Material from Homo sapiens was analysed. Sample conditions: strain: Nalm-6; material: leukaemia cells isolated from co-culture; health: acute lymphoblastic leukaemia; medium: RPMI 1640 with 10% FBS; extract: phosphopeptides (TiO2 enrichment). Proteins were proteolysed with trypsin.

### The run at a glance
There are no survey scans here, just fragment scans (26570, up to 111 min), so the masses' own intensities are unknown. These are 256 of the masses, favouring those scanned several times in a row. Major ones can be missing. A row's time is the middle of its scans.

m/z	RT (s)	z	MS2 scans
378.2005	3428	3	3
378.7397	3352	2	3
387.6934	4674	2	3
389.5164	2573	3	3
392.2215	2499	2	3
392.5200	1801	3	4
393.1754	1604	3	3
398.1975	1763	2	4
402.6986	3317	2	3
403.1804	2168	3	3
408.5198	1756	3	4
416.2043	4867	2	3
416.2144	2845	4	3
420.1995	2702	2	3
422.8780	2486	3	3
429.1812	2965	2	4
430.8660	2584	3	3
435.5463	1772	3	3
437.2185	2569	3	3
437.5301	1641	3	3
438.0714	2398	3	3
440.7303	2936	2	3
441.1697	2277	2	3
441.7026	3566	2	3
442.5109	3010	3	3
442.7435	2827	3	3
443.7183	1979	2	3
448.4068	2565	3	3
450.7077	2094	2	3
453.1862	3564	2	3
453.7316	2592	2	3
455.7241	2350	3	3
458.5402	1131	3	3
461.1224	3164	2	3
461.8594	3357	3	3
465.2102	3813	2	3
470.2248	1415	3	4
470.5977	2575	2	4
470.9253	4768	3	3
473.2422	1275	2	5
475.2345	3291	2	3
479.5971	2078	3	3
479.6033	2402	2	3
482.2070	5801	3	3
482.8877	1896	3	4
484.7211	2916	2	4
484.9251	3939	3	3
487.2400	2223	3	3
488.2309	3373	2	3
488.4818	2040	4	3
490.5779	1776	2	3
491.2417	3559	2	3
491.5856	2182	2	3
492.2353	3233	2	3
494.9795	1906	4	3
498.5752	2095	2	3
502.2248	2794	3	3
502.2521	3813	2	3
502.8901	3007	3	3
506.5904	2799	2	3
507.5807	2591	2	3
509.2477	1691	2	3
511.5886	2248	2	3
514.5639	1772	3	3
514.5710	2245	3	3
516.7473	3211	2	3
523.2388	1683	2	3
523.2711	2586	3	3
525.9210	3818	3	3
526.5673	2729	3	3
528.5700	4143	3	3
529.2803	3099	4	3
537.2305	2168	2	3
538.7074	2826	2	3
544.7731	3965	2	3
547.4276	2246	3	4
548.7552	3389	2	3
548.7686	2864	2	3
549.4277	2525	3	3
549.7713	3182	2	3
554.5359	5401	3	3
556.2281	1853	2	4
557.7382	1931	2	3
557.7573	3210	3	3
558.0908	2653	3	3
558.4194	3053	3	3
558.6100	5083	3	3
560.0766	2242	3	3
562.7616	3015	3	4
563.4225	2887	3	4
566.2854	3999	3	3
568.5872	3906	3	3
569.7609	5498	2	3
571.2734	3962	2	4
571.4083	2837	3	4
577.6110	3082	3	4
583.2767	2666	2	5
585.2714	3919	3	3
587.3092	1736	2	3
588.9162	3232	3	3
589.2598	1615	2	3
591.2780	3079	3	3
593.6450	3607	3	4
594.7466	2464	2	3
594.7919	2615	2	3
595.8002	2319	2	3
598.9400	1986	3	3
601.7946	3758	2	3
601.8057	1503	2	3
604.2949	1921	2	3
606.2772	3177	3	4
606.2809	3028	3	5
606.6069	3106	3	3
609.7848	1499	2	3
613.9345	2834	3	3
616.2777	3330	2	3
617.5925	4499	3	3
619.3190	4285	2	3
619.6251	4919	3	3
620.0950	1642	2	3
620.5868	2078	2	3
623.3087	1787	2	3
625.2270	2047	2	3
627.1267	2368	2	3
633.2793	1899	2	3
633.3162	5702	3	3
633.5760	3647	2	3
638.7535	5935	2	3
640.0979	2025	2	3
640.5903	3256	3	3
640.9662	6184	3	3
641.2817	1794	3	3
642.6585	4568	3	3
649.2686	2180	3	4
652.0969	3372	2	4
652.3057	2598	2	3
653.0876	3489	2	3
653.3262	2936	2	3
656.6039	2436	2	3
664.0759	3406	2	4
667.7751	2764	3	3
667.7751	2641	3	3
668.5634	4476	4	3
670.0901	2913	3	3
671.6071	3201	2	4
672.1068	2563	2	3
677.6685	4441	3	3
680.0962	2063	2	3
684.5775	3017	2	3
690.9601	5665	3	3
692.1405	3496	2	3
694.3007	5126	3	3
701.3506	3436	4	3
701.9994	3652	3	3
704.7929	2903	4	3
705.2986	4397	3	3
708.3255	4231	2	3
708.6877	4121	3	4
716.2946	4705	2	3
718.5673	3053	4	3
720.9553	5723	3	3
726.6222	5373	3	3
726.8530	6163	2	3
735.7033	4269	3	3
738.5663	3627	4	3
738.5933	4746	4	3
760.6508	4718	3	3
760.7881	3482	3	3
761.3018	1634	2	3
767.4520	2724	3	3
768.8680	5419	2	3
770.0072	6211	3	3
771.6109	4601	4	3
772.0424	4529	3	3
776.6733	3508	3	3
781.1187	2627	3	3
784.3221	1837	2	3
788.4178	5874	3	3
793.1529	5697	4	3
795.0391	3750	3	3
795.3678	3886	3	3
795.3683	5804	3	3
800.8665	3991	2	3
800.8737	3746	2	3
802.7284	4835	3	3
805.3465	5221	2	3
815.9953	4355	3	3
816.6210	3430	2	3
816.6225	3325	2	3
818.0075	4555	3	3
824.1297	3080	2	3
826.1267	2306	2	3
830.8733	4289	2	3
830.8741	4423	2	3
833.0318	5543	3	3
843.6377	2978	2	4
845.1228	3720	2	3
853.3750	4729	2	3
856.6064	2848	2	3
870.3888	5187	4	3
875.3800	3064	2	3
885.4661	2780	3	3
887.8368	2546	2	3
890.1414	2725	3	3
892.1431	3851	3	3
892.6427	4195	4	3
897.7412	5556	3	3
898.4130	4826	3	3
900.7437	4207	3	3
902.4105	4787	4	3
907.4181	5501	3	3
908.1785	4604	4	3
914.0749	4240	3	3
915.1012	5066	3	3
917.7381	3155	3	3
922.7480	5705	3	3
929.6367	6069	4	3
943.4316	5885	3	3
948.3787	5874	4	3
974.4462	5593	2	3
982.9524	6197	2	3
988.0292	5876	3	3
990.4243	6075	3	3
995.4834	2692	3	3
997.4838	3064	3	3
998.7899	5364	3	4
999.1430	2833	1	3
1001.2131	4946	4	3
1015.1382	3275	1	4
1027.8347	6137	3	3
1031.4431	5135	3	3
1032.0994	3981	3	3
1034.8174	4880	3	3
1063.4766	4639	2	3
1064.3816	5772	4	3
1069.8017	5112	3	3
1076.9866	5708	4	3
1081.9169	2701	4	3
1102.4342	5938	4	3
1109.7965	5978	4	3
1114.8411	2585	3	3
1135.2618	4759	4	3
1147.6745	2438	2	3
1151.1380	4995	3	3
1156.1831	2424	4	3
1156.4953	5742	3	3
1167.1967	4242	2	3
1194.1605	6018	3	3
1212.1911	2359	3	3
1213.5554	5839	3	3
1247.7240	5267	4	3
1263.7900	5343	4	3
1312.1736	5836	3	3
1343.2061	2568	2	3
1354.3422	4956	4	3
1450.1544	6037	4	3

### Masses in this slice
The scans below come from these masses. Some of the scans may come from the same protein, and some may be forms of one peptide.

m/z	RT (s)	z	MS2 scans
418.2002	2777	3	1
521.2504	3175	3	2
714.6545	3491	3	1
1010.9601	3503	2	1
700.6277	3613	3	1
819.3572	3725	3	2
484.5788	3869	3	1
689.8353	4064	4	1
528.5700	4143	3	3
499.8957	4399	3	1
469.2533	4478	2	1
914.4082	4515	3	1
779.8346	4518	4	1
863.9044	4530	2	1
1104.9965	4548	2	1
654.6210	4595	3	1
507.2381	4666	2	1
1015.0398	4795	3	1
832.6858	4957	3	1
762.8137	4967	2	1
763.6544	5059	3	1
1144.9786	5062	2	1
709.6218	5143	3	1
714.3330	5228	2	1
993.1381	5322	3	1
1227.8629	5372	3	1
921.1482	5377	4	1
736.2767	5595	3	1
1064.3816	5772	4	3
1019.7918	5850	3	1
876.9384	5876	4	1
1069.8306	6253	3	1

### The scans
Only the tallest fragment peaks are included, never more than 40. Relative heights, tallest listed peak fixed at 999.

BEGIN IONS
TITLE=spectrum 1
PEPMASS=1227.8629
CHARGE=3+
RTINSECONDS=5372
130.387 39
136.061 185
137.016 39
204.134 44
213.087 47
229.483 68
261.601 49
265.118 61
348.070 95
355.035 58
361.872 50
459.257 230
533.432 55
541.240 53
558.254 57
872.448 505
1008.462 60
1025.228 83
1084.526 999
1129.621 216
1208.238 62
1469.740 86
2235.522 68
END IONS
Interpreted peaks: 204.134 is y2 | 213.087 is int PD | 265.118 is b2 | 459.257 is y5 | 872.448 is y9 | 1084.526 is y11 | 1469.740 is y15
First choice: YTLENKEEGS(+79.97)LS(+79.97)DTEADAVSGQLPDPTTNPSAGK 0.15; or YTLENKEEGSLS(+79.97)DT(+79.97)EADAVSGQLPDPTTNPSAGK 0.10; or YTLENKEEGS(+79.97)LSDT(+79.97)EADAVSGQLPDPTTNPSAGK 0.10; or YTLENKEEGSLS(+79.97)DTEADAVS(+79.97)GQLPDPTTNPSAGK 0.05; or anything else 0.60
These differ only in where the modification sits.
Source protein: Leucine-rich repeat-containing protein 47 (LRRC47, Q8N1G4), if the peptide is right

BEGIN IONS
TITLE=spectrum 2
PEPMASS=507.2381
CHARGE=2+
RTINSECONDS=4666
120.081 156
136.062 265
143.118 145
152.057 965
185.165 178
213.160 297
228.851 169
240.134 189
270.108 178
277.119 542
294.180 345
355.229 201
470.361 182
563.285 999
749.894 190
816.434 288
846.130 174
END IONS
Interpreted peaks: 120.081 is imm. F | 143.118 is a2 | 240.134 is b3-H3PO4 | 270.108 is int PGD | 294.180 is y2 | 563.285 is y5 | 816.434 is y8-H3PO4
First choice: VAS(+79.97)LPGDFK 0.99
Source protein: Retinoic acid-induced protein 1 (RAI1, Q7Z5J4)

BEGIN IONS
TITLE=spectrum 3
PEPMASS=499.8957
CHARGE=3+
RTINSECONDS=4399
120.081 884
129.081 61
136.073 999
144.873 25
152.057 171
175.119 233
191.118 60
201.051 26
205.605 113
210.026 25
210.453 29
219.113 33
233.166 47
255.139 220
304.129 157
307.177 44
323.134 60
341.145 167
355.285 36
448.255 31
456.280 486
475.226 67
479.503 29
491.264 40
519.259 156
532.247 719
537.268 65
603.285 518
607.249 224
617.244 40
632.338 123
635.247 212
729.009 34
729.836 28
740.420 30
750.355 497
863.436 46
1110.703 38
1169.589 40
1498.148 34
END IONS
Interpreted peaks: 120.081 is imm. F | 175.119 is y1 | 191.118 is int FA-CO | 219.113 is int FA | 341.145 is b4-H3PO4 | 475.226 is y4 | 532.247 is y5 | 537.268 is b6-H3PO4 | 603.285 is y6 | 607.249 is a6 | 635.247 is b6 | 750.355 is y7 | 863.436 is y8
First choice: PSSS(+79.97)PVIFAGGQDR 0.50; or PS(+79.97)SSPVIFAGGQDR 0.30; or PSS(+79.97)SPVIFAGGQDR 0.20
These differ only in where the modification sits.
Source protein: Poly(rC)-binding protein 2 (PCBP2, Q15366)

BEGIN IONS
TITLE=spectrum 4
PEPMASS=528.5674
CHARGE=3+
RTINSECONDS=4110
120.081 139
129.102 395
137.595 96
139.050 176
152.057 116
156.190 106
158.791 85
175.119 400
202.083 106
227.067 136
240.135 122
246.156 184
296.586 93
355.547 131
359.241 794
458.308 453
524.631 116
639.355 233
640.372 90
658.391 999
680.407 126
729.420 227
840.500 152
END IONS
Interpreted peaks: 175.119 is y1 | 246.156 is y2 | 359.241 is y3 | 458.308 is y4 | 640.372 is y6-H2O | 658.391 is y6 | 729.420 is y7
First choice: TQS(+79.97)PGGC(+57.02)SAEAVLAR 0.60; or T(+79.97)QSPGGC(+57.02)SAEAVLAR 0.25; or anything else 0.15
These differ only in where the modification sits.
Source protein: Protein HEXIM2 (HEXIM2, Q96MH2)

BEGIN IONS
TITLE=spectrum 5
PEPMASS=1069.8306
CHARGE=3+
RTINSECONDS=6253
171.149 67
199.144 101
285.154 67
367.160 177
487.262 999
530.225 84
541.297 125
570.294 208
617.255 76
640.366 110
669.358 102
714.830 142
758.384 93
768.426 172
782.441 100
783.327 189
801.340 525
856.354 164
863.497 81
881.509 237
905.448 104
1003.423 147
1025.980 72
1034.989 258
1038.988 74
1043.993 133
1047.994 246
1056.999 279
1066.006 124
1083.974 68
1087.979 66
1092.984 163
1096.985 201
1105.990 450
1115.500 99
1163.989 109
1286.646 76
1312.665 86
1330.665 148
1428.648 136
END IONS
Interpreted peaks: 171.149 is a2 | 199.144 is b2 | 285.154 is int GVQ | 367.160 is int PPGD | 487.262 is y5 | 530.225 is int PPGDY | 541.297 is b6 | 570.294 is y6-H3PO4 | 640.366 is b7 | 714.830 is y14 2+ | 758.384 is y8-H3PO4 | 768.426 is b8 | 856.354 is y8 | 863.497 is b9-H2O | 881.509 is b9 | 905.448 is y9-H3PO4 | 1003.423 is y9 | 1163.989 is y22 2+ | 1330.665 is y14-H3PO4 | 1428.648 is y14
First choice: VVLGDGVQLPPGDYS(+79.97)TTPGGTLFSTT(+79.97)PGGTR 0.35; or VVLGDGVQLPPGDYSTT(+79.97)PGGTLFSTT(+79.97)PGGTR 0.25; or VVLGDGVQLPPGDY(+79.97)STTPGGTLFSTT(+79.97)PGGTR 0.15; or VVLGDGVQLPPGDYST(+79.97)TPGGTLFSTT(+79.97)PGGTR 0.10; or anything else 0.15
These differ only in where the modification sits.
Source protein: Eukaryotic translation initiation factor 4E-binding protein 1 (EIF4EBP1, Q13541), if the peptide is right

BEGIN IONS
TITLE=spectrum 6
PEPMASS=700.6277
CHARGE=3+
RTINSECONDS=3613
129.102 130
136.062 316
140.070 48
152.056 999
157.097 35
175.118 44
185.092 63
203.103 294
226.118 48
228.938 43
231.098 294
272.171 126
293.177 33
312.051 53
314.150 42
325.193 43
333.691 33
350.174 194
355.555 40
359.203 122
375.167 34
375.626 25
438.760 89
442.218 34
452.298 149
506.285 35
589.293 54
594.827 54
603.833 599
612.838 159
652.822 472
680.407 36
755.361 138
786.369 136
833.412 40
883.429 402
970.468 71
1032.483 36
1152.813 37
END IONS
Interpreted peaks: 175.118 is y1 | 203.103 is a2 | 231.098 is b2 | 272.171 is y2 | 350.174 is y6 2+ | 359.203 is y3 | 375.167 is int MDK | 442.218 is y8 2+ | 786.369 is y7 | 883.429 is y8 | 970.468 is y9
First choice: TEMDKS(+79.97)PFNSPSPQDSPR 0.80; or TEMDKSPFNS(+79.97)PSPQDSPR 0.05
These differ only in where the modification sits.
Source protein: Nuclear factor 1 C-type (NFIC, P08651)

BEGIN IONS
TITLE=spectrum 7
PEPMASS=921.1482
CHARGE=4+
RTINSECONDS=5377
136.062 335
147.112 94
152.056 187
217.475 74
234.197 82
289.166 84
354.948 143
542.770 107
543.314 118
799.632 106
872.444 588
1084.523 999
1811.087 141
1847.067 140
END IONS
Interpreted peaks: no assignments
First choice: none found

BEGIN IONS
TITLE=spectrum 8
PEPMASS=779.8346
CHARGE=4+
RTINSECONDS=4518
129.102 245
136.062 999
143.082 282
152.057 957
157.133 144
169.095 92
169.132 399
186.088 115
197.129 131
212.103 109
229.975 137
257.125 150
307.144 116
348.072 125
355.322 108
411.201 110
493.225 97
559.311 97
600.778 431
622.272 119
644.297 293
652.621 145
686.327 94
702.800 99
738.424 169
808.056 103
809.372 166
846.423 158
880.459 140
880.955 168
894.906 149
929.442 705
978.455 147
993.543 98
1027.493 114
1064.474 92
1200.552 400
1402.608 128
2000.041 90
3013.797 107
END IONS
Interpreted peaks: 129.102 is y1-H2O | 143.082 is b2 | 186.088 is int AGG | 257.125 is b4 | 307.144 is y2 | 411.201 is b6-H2O | 493.225 is y3 | 600.778 is y10 2+ | 622.272 is y4 | 644.297 is y11 2+ | 1200.552 is y10 | 1402.608 is y12
First choice: AAGGATAGS(+79.97)RQPS(+79.97)VETLDSPTGSHVEWC(+57.02)K 0.35; or AAGGATAGS(+79.97)RQPSVET(+79.97)LDSPTGSHVEWC(+57.02)K 0.15; or AAGGAT(+79.97)AGSRQPS(+79.97)VETLDSPTGSHVEWC(+57.02)K 0.15; or AAGGAT(+79.97)AGS(+79.97)RQPSVETLDSPTGSHVEWC(+57.02)K 0.10; or anything else 0.25
These differ only in where the modification sits.
Source protein: Phosphatidylinositol-3-phosphate phosphatase MTMR1 (MTMR1, Q13613), if the peptide is right

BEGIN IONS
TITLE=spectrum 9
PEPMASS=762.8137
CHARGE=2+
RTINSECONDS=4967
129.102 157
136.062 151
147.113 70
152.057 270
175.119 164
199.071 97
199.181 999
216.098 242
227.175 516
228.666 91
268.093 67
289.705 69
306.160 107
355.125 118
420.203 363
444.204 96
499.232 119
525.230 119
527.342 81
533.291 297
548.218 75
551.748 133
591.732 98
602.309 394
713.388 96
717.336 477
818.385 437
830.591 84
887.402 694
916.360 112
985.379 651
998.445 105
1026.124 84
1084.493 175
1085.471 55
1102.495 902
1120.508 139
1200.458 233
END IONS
Interpreted peaks: 175.119 is y1 | 199.181 is a2 | 216.098 is int SQ | 227.175 is b2 | 306.160 is y2 | 420.203 is y3 | 533.291 is y4 | 602.309 is y5-H3PO4 | 717.336 is y6-H3PO4 | 818.385 is y7-H3PO4 | 916.360 is y7 | 985.379 is y8-H3PO4
First choice: ILSQS(+79.97)TDS(+79.97)LNMR 0.90; or ILS(+79.97)QSTDS(+79.97)LNMR 0.05
These differ only in where the modification sits.
Source protein: Rho guanine nucleotide exchange factor 2 (ARHGEF2, Q92974)

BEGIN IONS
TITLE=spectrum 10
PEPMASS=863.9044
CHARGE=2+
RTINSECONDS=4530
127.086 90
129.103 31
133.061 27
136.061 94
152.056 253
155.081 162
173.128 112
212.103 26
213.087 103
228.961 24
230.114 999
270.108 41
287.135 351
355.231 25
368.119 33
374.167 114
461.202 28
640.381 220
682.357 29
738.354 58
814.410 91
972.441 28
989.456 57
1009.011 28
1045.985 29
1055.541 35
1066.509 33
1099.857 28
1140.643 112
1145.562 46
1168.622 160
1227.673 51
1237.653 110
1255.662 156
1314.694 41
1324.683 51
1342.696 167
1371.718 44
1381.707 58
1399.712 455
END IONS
Interpreted peaks: 127.086 is int PG-CO | 133.061 is y1 | 155.081 is int PG | 212.103 is y2-H2O | 213.087 is y2-NH3 | 230.114 is y2 | 270.108 is y3-NH3 | 287.135 is y3 | 368.119 is b3 | 374.167 is y4 | 461.202 is y5 | 640.381 is b6-H3PO4 | 738.354 is b6 | 989.456 is y11 | 1055.541 is b11-H3PO4 | 1145.562 is y12 | 1168.622 is b12-H3PO4 | 1255.662 is b13-H3PO4 | 1342.696 is b14-H3PO4 | 1399.712 is b15-H3PO4
First choice: S(+79.97)ISLTRPGSSSLSSGPN 0.65; or SIS(+79.97)LTRPGSSSLSSGPN 0.35
These differ only in where the modification sits.
Source protein: Pleckstrin homology domain-containing family A member 2 (PLEKHA2, Q9HB19)

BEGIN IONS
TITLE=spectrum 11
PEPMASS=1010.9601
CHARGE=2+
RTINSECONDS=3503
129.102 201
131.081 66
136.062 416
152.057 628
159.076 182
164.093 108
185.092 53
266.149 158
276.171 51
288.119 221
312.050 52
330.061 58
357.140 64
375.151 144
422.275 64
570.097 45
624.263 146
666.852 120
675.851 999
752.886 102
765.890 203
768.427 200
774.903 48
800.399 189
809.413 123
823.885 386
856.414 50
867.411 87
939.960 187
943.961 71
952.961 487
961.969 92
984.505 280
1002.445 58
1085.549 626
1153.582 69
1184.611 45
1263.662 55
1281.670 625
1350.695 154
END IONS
Interpreted peaks: 129.102 is y1-H2O | 131.081 is a2 | 159.076 is b2 | 185.092 is int SP | 276.171 is int FK | 288.119 is b3 | 357.140 is b4-H2O | 375.151 is b4 | 422.275 is y3 | 675.851 is y13-H3PO4 2+ | 768.427 is y7 | 774.903 is y15-H3PO4 2+ | 823.885 is y15 2+ | 867.411 is y16 2+ | 961.969 is prec-H3PO4 2+ | 984.505 is y9 | 1002.445 is prec-NH3 2+ | 1085.549 is y10 | 1184.611 is y11 | 1263.662 is y12-H2O | 1281.670 is y12 | 1350.695 is y13-H3PO4
First choice: SAESPTS(+79.97)PVTSETGSTFKK 0.99
Source protein: A-kinase anchor protein 12 (AKAP12, Q02952)

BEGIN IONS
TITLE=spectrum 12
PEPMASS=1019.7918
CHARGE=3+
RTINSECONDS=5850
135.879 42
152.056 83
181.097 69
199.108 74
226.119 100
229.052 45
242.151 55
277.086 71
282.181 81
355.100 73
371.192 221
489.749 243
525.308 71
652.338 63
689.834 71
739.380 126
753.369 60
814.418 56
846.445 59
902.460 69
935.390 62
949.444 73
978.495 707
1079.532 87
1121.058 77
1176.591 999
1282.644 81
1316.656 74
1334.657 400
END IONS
Interpreted peaks: 181.097 is int PT-H2O | 199.108 is int PT | 226.119 is int PQ | 282.181 is b3-H3PO4 | 489.749 is y9 2+ | 652.338 is y6 | 753.369 is y7 | 814.418 is y16-H2O 2+ | 949.444 is b9-H3PO4 | 978.495 is y9 | 1079.532 is y10 | 1176.591 is y11 | 1316.656 is y13-H2O | 1334.657 is y13
First choice: LS(+79.97)VGS(+79.97)VTSRPST(+79.97)PTLGTPTPQTMSVSTK 0.20; or LS(+79.97)VGSVT(+79.97)SRPST(+79.97)PTLGTPTPQTMSVSTK 0.15; or LSVGS(+79.97)VT(+79.97)SRPST(+79.97)PTLGTPTPQTMSVSTK 0.15; or LS(+79.97)VGS(+79.97)VTSRPS(+79.97)TPTLGTPTPQTMSVSTK 0.10; or anything else 0.40
These differ only in where the modification sits.
Source protein: Transcription initiation factor TFIID subunit 9 (TAF9, Q16594), if the peptide is right

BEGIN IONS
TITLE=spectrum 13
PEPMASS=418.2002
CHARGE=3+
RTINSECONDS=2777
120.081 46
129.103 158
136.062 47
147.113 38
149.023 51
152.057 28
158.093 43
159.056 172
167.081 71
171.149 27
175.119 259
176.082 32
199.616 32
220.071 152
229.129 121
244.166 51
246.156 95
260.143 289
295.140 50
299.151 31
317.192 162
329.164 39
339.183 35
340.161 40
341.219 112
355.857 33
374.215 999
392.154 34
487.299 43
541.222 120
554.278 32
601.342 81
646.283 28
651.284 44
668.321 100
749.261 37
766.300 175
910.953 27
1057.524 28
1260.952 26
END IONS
Interpreted peaks: 158.093 is y1-NH3 | 175.119 is y1 | 229.129 is y2-NH3 | 246.156 is y2 | 260.143 is b2 | 317.192 is y3 | 329.164 is b3-H3PO4 | 340.161 is int PQN | 374.215 is y4 | 487.299 is y5 | 554.278 is b5-H3PO4 | 601.342 is y6 | 668.321 is b6-H3PO4 | 766.300 is b6
First choice: KMS(+79.97)PQNIGAAR 0.99
Source protein: AT-rich interactive domain-containing protein 5B (ARID5B, Q14865)

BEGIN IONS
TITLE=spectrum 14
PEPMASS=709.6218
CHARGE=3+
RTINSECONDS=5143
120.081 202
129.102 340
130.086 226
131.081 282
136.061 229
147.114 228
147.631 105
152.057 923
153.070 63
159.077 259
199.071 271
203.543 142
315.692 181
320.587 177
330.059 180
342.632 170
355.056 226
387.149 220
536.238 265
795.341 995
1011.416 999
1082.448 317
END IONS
Interpreted peaks: 129.102 is y1-H2O | 130.086 is y1-NH3 | 131.081 is a2 | 147.114 is y1 | 159.077 is b2 | 387.149 is int QEE | 536.238 is y4 | 795.341 is y6 | 1011.416 is y8 | 1082.448 is y9
First choice: SATLS(+79.97)STESTASEMQEEMK 0.30; or SATLSS(+79.97)TESTASEMQEEMK 0.20; or SAT(+79.97)LSSTESTASEMQEEMK 0.15; or SATLSST(+79.97)ESTASEMQEEMK 0.10; or anything else 0.25
These differ only in where the modification sits.
Source protein: A-kinase anchor protein 12 (AKAP12, Q02952), if the peptide is right

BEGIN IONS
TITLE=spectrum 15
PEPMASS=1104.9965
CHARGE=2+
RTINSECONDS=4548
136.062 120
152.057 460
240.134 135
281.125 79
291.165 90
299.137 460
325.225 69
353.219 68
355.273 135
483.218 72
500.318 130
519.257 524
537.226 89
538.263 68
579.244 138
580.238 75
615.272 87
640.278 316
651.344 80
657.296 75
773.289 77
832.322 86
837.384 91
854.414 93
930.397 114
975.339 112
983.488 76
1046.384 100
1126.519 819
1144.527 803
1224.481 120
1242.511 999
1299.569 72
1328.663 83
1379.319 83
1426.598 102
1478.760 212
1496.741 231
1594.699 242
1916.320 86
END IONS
Interpreted peaks: 240.134 is int PAA | 291.165 is y3 | 299.137 is b4-H2O | 353.219 is int PAAL | 483.218 is b6-H2O | 519.257 is y5 | 538.263 is int PSNPAA | 615.272 is b7 | 773.289 is y7 | 837.384 is b10-NH3 | 854.414 is b10 | 975.339 is y9 | 1046.384 is y10 | 1144.527 is y12-H3PO4 | 1224.481 is y12-H2O | 1242.511 is y12 | 1328.663 is y14-H3PO4 | 1496.741 is y16-H3PO4 | 1594.699 is y16
First choice: AASSPSNPAALPVASDSS(+79.97)PMGSK 0.75; or AASSPSNPAALPVASDS(+79.97)SPMGSK 0.15
These differ only in where the modification sits.
Source protein: Retinoic acid-induced protein 1 (RAI1, Q7Z5J4)

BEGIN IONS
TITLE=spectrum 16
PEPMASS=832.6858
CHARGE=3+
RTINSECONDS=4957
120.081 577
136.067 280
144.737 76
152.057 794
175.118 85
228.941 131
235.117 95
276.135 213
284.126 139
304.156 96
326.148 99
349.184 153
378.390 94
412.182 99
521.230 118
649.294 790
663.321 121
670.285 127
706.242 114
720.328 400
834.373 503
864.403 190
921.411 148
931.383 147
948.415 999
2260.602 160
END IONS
Interpreted peaks: 120.081 is imm. F | 175.118 is y1 | 276.135 is int QF | 284.126 is int PGE | 326.148 is b4 | 349.184 is y3 | 412.182 is int PGEQ | 521.230 is y5 | 649.294 is y7 | 670.285 is b7 | 720.328 is y8 | 834.373 is y9 | 931.383 is y10-NH3 | 948.415 is y10
First choice: GNPGEQSPS(+79.97)PEQFINNAGAGDSSR 0.85; or GNPGEQS(+79.97)PSPEQFINNAGAGDSSR 0.05
These differ only in where the modification sits.
Source protein: Centrosomal protein of 41 kDa (CEP41, Q9BYV8)

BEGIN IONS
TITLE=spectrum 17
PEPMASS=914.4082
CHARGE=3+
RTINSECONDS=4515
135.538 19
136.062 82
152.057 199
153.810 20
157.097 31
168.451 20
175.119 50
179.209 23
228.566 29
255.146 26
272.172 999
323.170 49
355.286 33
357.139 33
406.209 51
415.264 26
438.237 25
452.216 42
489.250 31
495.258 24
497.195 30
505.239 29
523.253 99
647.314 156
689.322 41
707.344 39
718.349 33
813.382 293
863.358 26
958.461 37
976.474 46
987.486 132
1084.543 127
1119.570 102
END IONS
Interpreted peaks: 175.119 is y1 | 255.146 is y2-NH3 | 272.172 is y2 | 323.170 is b4 | 357.139 is int PSGD | 438.237 is int PPATA | 452.216 is b5 | 495.258 is a6 | 505.239 is b6-H2O | 523.253 is b6 | 647.314 is y5 | 689.322 is b8-H2O | 707.344 is b8 | 718.349 is y6 | 958.461 is b11-H2O | 976.474 is b11 | 987.486 is y9 | 1084.543 is y10
First choice: PGPAEAPSPTASPSGDAS(+79.97)PPATAPYDPR 0.55; or PGPAEAPSPTAS(+79.97)PSGDASPPATAPYDPR 0.25; or PGPAEAPSPTASPS(+79.97)GDASPPATAPYDPR 0.05
These differ only in where the modification sits.
Source protein: Zinc finger CCCH domain-containing protein 4 (ZC3H4, Q9UPT8)

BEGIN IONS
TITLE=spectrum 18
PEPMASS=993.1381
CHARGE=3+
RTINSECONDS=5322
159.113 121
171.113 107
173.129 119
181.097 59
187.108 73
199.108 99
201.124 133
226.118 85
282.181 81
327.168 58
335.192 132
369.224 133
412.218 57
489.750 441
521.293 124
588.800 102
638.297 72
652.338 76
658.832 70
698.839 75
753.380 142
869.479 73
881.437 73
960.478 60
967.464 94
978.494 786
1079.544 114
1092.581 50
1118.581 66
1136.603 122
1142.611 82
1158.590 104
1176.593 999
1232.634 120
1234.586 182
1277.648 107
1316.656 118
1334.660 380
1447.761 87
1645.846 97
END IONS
Interpreted peaks: 159.113 is int SV-CO | 171.113 is int LG | 173.129 is a2 | 181.097 is int PT-H2O | 187.108 is int SV | 199.108 is int PT | 201.124 is b2 | 226.118 is int PQ | 282.181 is b3-H2O | 327.168 is int TPQ | 335.192 is y3 | 489.750 is y9 2+ | 521.293 is y5 | 588.800 is y11 2+ | 652.338 is y6 | 658.832 is y13-H2O 2+ | 753.380 is y7 | 869.479 is b9-H3PO4 | 881.437 is y8 | 960.478 is prec-H3PO4 3+ | 967.464 is b9 | 978.494 is y9 | 1079.544 is y10 | 1158.590 is y11-H2O | 1176.593 is y11 | 1234.586 is b12-H3PO4 | 1277.648 is y12 | 1316.656 is y13-H2O | 1334.660 is y13 | 1447.761 is y14 | 1645.846 is y16
First choice: LSVGS(+79.97)VTSRPST(+79.97)PTLGTPTPQTMSVSTK 0.30; or LSVGS(+79.97)VTSRPS(+79.97)TPTLGTPTPQTMSVSTK 0.20; or LSVGSVT(+79.97)SRPST(+79.97)PTLGTPTPQTMSVSTK 0.10; or LSVGSVTS(+79.97)RPST(+79.97)PTLGTPTPQTMSVSTK 0.10; or anything else 0.30
These differ only in where the modification sits.
Source protein: Transcription initiation factor TFIID subunit 9 (TAF9, Q16594), if the peptide is right

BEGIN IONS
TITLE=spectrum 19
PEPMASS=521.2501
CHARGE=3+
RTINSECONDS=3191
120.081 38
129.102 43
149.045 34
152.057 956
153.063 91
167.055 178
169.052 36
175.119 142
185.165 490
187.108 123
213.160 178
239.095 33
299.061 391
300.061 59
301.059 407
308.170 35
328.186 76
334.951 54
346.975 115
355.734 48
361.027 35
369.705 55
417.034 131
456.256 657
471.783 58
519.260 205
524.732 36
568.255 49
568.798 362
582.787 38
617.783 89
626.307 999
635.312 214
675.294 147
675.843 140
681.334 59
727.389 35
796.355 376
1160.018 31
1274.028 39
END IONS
Interpreted peaks: 175.119 is y1 | 185.165 is a2 | 187.108 is int VS | 213.160 is b2 | 328.186 is b3 | 369.705 is y7-H3PO4 2+ | 456.256 is y4 | 519.260 is y10-H3PO4 2+ | 524.732 is y9 2+ | 568.798 is y11-H3PO4 2+ | 617.783 is y11 2+ | 626.307 is y12-H3PO4 2+ | 675.294 is y12 2+ | 675.843 is y13-H3PO4 2+
First choice: LVDVSPDRGS(+79.97)PPSR 0.98
Source protein: G2 and S phase-expressed protein 1 (GTSE1, Q9NYZ3)

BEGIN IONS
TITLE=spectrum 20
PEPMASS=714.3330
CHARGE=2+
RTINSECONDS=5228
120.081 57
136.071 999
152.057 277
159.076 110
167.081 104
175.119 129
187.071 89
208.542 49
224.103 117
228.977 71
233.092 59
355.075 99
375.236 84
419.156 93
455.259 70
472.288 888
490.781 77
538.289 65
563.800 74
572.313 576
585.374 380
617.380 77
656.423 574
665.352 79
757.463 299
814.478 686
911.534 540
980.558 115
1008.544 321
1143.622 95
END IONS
Interpreted peaks: 159.076 is a2 | 175.119 is y1 | 187.071 is b2 | 375.236 is y3 | 419.156 is b4-H3PO4 | 455.259 is y4-NH3 | 472.288 is y4 | 490.781 is y10-H3PO4 2+ | 572.313 is y11-H3PO4 2+ | 585.374 is y5 | 757.463 is y7 | 814.478 is y8 | 911.534 is y9 | 980.558 is y10-H3PO4 | 1143.622 is y11-H3PO4
First choice: GEYS(+79.97)PGTALPSLR 0.99
Source protein: Transcription factor SOX-7 (SOX7, Q9BT81)

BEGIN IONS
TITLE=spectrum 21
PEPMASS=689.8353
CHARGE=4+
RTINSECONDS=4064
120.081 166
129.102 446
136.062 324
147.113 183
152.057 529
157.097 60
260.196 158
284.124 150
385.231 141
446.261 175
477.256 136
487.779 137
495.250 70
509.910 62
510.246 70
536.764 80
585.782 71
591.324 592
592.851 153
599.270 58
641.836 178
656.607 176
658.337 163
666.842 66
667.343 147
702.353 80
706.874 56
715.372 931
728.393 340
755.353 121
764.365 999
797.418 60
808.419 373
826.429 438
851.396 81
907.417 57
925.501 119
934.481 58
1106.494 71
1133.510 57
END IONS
Interpreted peaks: 129.102 is y1-H2O | 147.113 is y1 | 260.196 is y2 | 284.124 is int PAD | 509.910 is y13 3+ | 510.246 is y13 3+ isotope | 599.270 is int PADSVE | 666.842 is y12-H3PO4 2+ | 667.343 is y12-H3PO4 2+ isotope | 715.372 is y13-H3PO4 2+ | 728.393 is y6 | 755.353 is y13-H2O 2+ | 764.365 is y13 2+ | 797.418 is y7-H3PO4 | 808.419 is b8-H2O | 826.429 is b8 | 851.396 is y15 2+ | 925.501 is b9 | 934.481 is y8-H3PO4 | 1133.510 is y9
First choice: VKVEPADSVESSPPSITHS(+79.97)PQNELK isolated at M+1 0.85; or anything else 0.15
Source protein: Zinc finger protein 800 (ZNF800, Q2TB10)

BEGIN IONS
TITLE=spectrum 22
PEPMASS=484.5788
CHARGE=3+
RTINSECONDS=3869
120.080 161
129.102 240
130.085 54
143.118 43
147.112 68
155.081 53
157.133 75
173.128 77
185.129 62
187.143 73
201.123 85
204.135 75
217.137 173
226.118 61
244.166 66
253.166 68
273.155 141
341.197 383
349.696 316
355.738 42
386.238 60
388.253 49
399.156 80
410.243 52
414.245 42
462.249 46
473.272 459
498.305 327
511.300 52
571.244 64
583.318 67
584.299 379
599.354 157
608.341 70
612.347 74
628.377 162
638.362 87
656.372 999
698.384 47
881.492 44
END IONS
Interpreted peaks: 129.102 is y1-H2O | 130.085 is y1-NH3 | 147.112 is y1 | 155.081 is int GP | 173.128 is int SL-CO | 201.123 is int SL | 204.135 is y2 | 226.118 is int PQ | 253.166 is b2-NH3 | 273.155 is y3-H3PO4 | 349.696 is y7-H3PO4 2+ | 386.238 is y4-H3PO4 | 473.272 is y5-H3PO4 | 498.305 is b4 | 571.244 is y5 | 599.354 is b5 | 628.377 is a6 | 638.362 is b6-H2O | 656.372 is b6 | 698.384 is y7-H3PO4 | 881.492 is b8
First choice: LRLDTGPQSLS(+79.97)GK 0.95
Source protein: General transcription factor IIF subunit 1 (GTF2F1, P35269)

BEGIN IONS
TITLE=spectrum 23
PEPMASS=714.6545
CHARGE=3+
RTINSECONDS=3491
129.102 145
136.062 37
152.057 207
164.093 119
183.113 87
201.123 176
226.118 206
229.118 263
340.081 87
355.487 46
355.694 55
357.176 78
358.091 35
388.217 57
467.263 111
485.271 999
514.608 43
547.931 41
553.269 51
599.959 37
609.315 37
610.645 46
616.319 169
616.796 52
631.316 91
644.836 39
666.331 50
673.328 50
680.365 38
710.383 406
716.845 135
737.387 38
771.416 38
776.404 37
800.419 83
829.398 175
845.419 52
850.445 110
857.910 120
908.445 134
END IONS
Interpreted peaks: 129.102 is y1-H2O | 201.123 is a2 | 226.118 is int PQ | 229.118 is b2 | 355.694 is y7 2+ | 388.217 is y4 | 467.263 is y5-H2O | 485.271 is y5 | 673.328 is y13-H3PO4 2+ | 710.383 is y7 | 716.845 is y14-H3PO4 2+ | 829.398 is y16-H3PO4 2+ | 857.910 is y17-H3PO4 2+
First choice: LDTGPQSLS(+79.97)GKST(+79.97)PQPPSGK 0.40; or LDTGPQSLS(+79.97)GKS(+79.97)TPQPPSGK 0.30; or LDTGPQSLSGKS(+79.97)T(+79.97)PQPPSGK 0.15; or anything else 0.15
These differ only in where the modification sits.
Source protein: General transcription factor IIF subunit 1 (GTF2F1, P35269)

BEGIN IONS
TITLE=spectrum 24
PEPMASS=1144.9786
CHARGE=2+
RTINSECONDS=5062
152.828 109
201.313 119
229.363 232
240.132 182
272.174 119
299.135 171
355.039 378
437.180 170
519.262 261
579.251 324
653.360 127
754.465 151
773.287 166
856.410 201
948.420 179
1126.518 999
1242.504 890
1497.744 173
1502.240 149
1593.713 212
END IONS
Interpreted peaks: 240.132 is int PAA | 299.135 is b4-H3PO4 | 519.262 is y5 | 773.287 is y7 | 948.420 is y10-H3PO4 | 1242.504 is y12
First choice: AASS(+79.97)PSNPAALPVASDSS(+79.97)PMGSK 0.40; or AAS(+79.97)SPSNPAALPVASDSS(+79.97)PMGSK 0.10; or AASS(+79.97)PSNPAALPVASDS(+79.97)SPMGSK 0.05; or anything else 0.45
These differ only in where the modification sits.
Source protein: Retinoic acid-induced protein 1 (RAI1, Q7Z5J4), if the peptide is right

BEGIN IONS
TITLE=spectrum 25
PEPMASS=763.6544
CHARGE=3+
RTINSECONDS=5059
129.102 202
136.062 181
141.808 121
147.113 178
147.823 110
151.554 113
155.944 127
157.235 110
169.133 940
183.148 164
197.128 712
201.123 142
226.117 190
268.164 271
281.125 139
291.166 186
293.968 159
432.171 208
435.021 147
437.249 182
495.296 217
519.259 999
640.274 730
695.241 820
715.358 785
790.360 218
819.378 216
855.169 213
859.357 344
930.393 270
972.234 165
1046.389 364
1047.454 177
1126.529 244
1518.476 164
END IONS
Interpreted peaks: 129.102 is y1-H2O | 147.113 is y1 | 268.164 is int PVA | 291.166 is y3 | 519.259 is y5 | 695.241 is b7 | 1046.389 is y10 | 1047.454 is b11
First choice: AASS(+79.97)PSNPAALPVASDSS(+79.97)PMGSK 0.35; or AASS(+79.97)PSNPAALPVAS(+79.97)DSSPMGSK 0.15; or AASS(+79.97)PSNPAALPVASDS(+79.97)SPMGSK 0.10; or AASSPS(+79.97)NPAALPVASDSS(+79.97)PMGSK 0.05; or anything else 0.35
These differ only in where the modification sits.
Source protein: Retinoic acid-induced protein 1 (RAI1, Q7Z5J4), if the peptide is right

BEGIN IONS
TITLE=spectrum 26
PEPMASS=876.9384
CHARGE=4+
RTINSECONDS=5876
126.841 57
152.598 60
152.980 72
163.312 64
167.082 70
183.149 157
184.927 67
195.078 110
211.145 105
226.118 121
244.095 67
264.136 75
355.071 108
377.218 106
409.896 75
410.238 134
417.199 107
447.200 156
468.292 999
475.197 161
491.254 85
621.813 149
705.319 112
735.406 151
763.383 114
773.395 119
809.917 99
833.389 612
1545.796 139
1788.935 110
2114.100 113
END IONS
Interpreted peaks: 183.149 is int PL-CO | 211.145 is int PL | 226.118 is b3-H2O | 410.238 is int PQAL | 417.199 is y7 2+ | 468.292 is y4 | 475.197 is int PS(+79.97)PL | 621.813 is y11 2+ | 735.406 is y7-H3PO4 | 809.917 is y15-H3PO4 2+ | 833.389 is y7 | 1788.935 is b18
First choice: GSVPSPSPRPQALDATQVPS(+79.97)PLPLAQPST(+79.97)PPVR 0.35; or GSVPSPSPRPQALDATQVPS(+79.97)PLPLAQPS(+79.97)TPPVR 0.15; or anything else 0.50
These differ only in where the modification sits.
Source protein: Mediator of RNA polymerase II transcription subunit 26 (MED26, O95402), if the peptide is right

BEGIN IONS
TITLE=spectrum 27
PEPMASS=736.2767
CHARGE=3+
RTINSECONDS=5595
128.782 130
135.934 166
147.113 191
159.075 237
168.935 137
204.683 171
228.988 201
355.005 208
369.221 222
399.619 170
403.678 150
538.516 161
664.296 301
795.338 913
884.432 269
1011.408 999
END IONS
Interpreted peaks: 147.113 is y1 | 159.075 is b2 | 664.296 is y5 | 795.338 is y6 | 1011.408 is y8
First choice: SATLS(+79.97)STES(+79.97)TASEMQEEMK 0.10; or SATLS(+79.97)S(+79.97)TESTASEMQEEMK 0.10; or SATLSS(+79.97)TES(+79.97)TASEMQEEMK 0.10; or SAT(+79.97)LSSTES(+79.97)TASEMQEEMK 0.05; or anything else 0.65
These differ only in where the modification sits.
Source protein: A-kinase anchor protein 12 (AKAP12, Q02952), if the peptide is right

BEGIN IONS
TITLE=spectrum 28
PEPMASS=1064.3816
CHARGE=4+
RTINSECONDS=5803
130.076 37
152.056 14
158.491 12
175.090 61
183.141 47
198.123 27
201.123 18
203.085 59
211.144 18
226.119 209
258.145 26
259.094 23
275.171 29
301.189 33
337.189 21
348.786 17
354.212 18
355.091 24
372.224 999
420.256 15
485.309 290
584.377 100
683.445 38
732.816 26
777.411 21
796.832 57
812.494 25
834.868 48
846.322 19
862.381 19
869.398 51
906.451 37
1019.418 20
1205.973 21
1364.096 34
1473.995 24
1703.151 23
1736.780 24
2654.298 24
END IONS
Interpreted peaks: 175.090 is a2 | 198.123 is int PQ-CO | 203.085 is b2 | 211.144 is int IP | 226.119 is int PQ | 258.145 is y2-NH3 | 259.094 is int EE | 275.171 is y2 | 354.212 is y3-H2O | 372.224 is y3 | 485.309 is y4 | 584.377 is y5 | 683.445 is y6 | 732.816 is y13-H3PO4 2+ | 812.494 is y7 | 846.322 is y14 2+
First choice: MAPPPKEVEEDS(+79.97)EDEEMS(+79.97)EDEEDDS(+79.97)S(+79.97)GEEVVIPQK 0.60; or anything else 0.40
Source protein: Nucleolin (NCL, P19338), if the peptide is right

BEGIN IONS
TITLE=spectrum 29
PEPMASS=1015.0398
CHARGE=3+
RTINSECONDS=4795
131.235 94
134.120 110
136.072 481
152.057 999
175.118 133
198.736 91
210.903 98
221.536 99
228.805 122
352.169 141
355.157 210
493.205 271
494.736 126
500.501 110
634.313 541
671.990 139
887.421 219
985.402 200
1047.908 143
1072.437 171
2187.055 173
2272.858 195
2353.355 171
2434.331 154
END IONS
Interpreted peaks: 175.118 is y1 | 352.169 is y7-H3PO4 2+ | 493.205 is y9 2+ | 634.313 is y6 | 887.421 is y9-H3PO4 | 985.402 is y9 | 1072.437 is y10
First choice: SGSMEEDVDTS(+79.97)PGGDYYTSPSS(+79.97)PTSSSR 0.20; or S(+79.97)GSMEEDVDTSPGGDYYTSPSS(+79.97)PTSSSR 0.10; or SGSMEEDVDTSPGGDY(+79.97)YTSPSS(+79.97)PTSSSR 0.05; or SGS(+79.97)MEEDVDTSPGGDYYTSPSS(+79.97)PTSSSR 0.05; or anything else 0.60
These differ only in where the modification sits.
Source protein: Nuclear factor 1 C-type (NFIC, P08651), if the peptide is right

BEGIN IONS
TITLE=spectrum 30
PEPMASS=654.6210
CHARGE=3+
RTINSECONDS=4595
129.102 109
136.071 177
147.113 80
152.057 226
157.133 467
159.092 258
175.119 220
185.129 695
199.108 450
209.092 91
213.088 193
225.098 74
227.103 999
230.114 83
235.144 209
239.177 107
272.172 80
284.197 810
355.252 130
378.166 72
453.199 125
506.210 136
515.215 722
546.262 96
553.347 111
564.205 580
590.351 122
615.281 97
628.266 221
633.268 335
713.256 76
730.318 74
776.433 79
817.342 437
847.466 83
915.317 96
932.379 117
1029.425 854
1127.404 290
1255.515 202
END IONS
Interpreted peaks: 157.133 is a2 | 175.119 is y1 | 185.129 is b2 | 199.108 is int PE-CO | 209.092 is int PE-H2O | 213.088 is int PD | 227.103 is int PE | 284.197 is b3 | 453.199 is int PEPE | 515.215 is y9-H3PO4 2+ | 546.262 is y4 | 564.205 is y9 2+ | 615.281 is y5-H3PO4 | 628.266 is y11-H3PO4 2+ | 713.256 is y5 | 730.318 is y6-H3PO4 | 817.342 is y7-H3PO4 | 915.317 is y7 | 932.379 is y8-H3PO4 | 1029.425 is y9-H3PO4 | 1127.404 is y9 | 1255.515 is y11-H3PO4
First choice: ALVVPEPEPDSDS(+79.97)NQER 0.98
Source protein: E3 ubiquitin-protein ligase BRE1A (RNF20, Q5VTR2)

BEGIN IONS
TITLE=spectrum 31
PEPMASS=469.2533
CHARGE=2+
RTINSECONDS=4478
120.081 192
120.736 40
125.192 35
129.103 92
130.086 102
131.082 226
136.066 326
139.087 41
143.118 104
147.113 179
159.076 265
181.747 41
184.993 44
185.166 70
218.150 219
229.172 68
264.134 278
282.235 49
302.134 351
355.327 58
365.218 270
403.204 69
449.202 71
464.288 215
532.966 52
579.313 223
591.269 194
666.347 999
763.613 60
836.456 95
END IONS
Interpreted peaks: 120.081 is imm. F | 129.103 is y1-H2O | 130.086 is y1-NH3 | 131.082 is a2 | 147.113 is y1 | 159.076 is b2 | 218.150 is y2 | 302.134 is int SDV | 365.218 is y3 | 449.202 is int SDVF | 464.288 is y4 | 579.313 is y5 | 666.347 is y6 | 836.456 is y8
First choice: TGISDVFAK 0.99
Source protein: Nucleolin (NCL, P19338)

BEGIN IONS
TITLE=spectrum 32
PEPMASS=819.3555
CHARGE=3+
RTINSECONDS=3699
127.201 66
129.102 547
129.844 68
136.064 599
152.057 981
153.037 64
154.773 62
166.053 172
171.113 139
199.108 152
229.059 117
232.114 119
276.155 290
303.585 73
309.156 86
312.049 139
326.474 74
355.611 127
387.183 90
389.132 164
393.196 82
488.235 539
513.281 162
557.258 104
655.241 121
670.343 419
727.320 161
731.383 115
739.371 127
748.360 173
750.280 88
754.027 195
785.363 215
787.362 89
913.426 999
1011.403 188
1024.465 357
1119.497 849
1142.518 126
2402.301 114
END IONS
Interpreted peaks: 129.102 is y1-H2O | 171.113 is int PT-CO | 199.108 is int PT | 276.155 is y2 | 389.132 is int SGED | 488.235 is y4 | 557.258 is y5-H3PO4 | 670.343 is y6-H3PO4 | 731.383 is b6 | 785.363 is y7-H3PO4 | 787.362 is b15 2+ | 913.426 is y9-H3PO4 | 1011.403 is y9 | 1119.497 is b10
First choice: LKETC(+57.02)VSGEDPTQGADLS(+79.97)PDEK 0.90
Source protein: A-kinase anchor protein 12 (AKAP12, Q02952)

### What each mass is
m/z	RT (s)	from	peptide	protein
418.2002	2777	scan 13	KMS(+79.97)PQNIGAAR	ARID5B
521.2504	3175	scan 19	LVDVSPDRGS(+79.97)PPSR	GTSE1
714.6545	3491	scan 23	LDTGPQSLS(+79.97)GKST(+79.97)PQPPSGK (site uncertain)	GTF2F1
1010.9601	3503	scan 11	SAESPTS(+79.97)PVTSETGSTFKK	AKAP12
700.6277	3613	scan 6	TEMDKS(+79.97)PFNSPSPQDSPR (site uncertain)	NFIC
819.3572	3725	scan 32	LKETC(+57.02)VSGEDPTQGADLS(+79.97)PDEK	AKAP12
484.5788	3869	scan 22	LRLDTGPQSLS(+79.97)GK	GTF2F1
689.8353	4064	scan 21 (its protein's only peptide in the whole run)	VKVEPADSVESSPPSITHS(+79.97)PQNELK isolated at M+1	ZNF800 (rests on one peptide)
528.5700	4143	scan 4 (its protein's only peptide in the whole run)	TQS(+79.97)PGGC(+57.02)SAEAVLAR (site uncertain)	HEXIM2 (rests on one peptide)
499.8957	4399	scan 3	PSSS(+79.97)PVIFAGGQDR (site uncertain)	PCBP2
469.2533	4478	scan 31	TGISDVFAK	NCL
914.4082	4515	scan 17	PGPAEAPSPTASPSGDAS(+79.97)PPATAPYDPR (site uncertain)	ZC3H4
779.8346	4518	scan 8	AAGGATAGS(+79.97)RQPS(+79.97)VETLDSPTGSHVEWC(+57.02)K (only a guess)	MTMR1, if the peptide is right
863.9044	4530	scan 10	S(+79.97)ISLTRPGSSSLSSGPN (site uncertain)	PLEKHA2
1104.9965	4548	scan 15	AASSPSNPAALPVASDSS(+79.97)PMGSK (site uncertain)	RAI1
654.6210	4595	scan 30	ALVVPEPEPDSDS(+79.97)NQER	RNF20
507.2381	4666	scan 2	VAS(+79.97)LPGDFK	RAI1
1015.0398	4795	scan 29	SGSMEEDVDTS(+79.97)PGGDYYTSPSS(+79.97)PTSSSR (only a guess)	NFIC, if the peptide is right
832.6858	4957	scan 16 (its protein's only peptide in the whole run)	GNPGEQSPS(+79.97)PEQFINNAGAGDSSR (site uncertain)	CEP41 (rests on one peptide)
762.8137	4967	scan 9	ILSQS(+79.97)TDS(+79.97)LNMR (site uncertain)	ARHGEF2
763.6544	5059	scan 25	AASS(+79.97)PSNPAALPVASDSS(+79.97)PMGSK (only a guess)	RAI1, if the peptide is right
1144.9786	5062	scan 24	AASS(+79.97)PSNPAALPVASDSS(+79.97)PMGSK (only a guess)	RAI1, if the peptide is right
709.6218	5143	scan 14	SATLS(+79.97)STESTASEMQEEMK (only a guess)	AKAP12, if the peptide is right
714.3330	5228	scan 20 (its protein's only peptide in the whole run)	GEYS(+79.97)PGTALPSLR	SOX7 (rests on one peptide)
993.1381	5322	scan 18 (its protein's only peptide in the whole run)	LSVGS(+79.97)VTSRPST(+79.97)PTLGTPTPQTMSVSTK (only a guess)	TAF9, if the peptide is right (rests on one peptide)
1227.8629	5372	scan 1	YTLENKEEGS(+79.97)LS(+79.97)DTEADAVSGQLPDPTTNPSAGK (only a guess)	LRRC47, if the peptide is right
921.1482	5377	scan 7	unknown	-
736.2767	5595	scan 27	SATLS(+79.97)STES(+79.97)TASEMQEEMK (only a guess)	AKAP12, if the peptide is right
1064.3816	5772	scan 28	MAPPPKEVEEDS(+79.97)EDEEMS(+79.97)EDEEDDS(+79.97)S(+79.97)GEEVVIPQK (uncertain)	NCL, if the peptide is right
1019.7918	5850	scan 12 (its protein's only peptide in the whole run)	LS(+79.97)VGS(+79.97)VTSRPST(+79.97)PTLGTPTPQTMSVSTK (only a guess)	TAF9, if the peptide is right (rests on one peptide)
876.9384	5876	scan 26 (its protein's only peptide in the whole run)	GSVPSPSPRPQALDATQVPS(+79.97)PLPLAQPST(+79.97)PPVR (only a guess)	MED26, if the peptide is right (rests on one peptide)
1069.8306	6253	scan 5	VVLGDGVQLPPGDYS(+79.97)TTPGGTLFSTT(+79.97)PGGTR (only a guess)	EIF4EBP1, if the peptide is right

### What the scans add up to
- Scans 2 and 15: 2 peptides of Retinoic acid-induced protein 1 (RAI1, Q7Z5J4). These scans cover residues 803-811 and 1105-1127 of its 1906 residues. Scans 24 and 25 may belong here too.
- Scans 11 and 32: 2 peptides of A-kinase anchor protein 12 (AKAP12, Q02952). These scans cover residues 280-298 and 466-487 of its 1782 residues. Scans 14 and 27 may belong here too.
- Scans 22 and 23: 2 peptides of General transcription factor IIF subunit 1 (GTF2F1, P35269). These scans cover residues 423-444 of its 517 residues.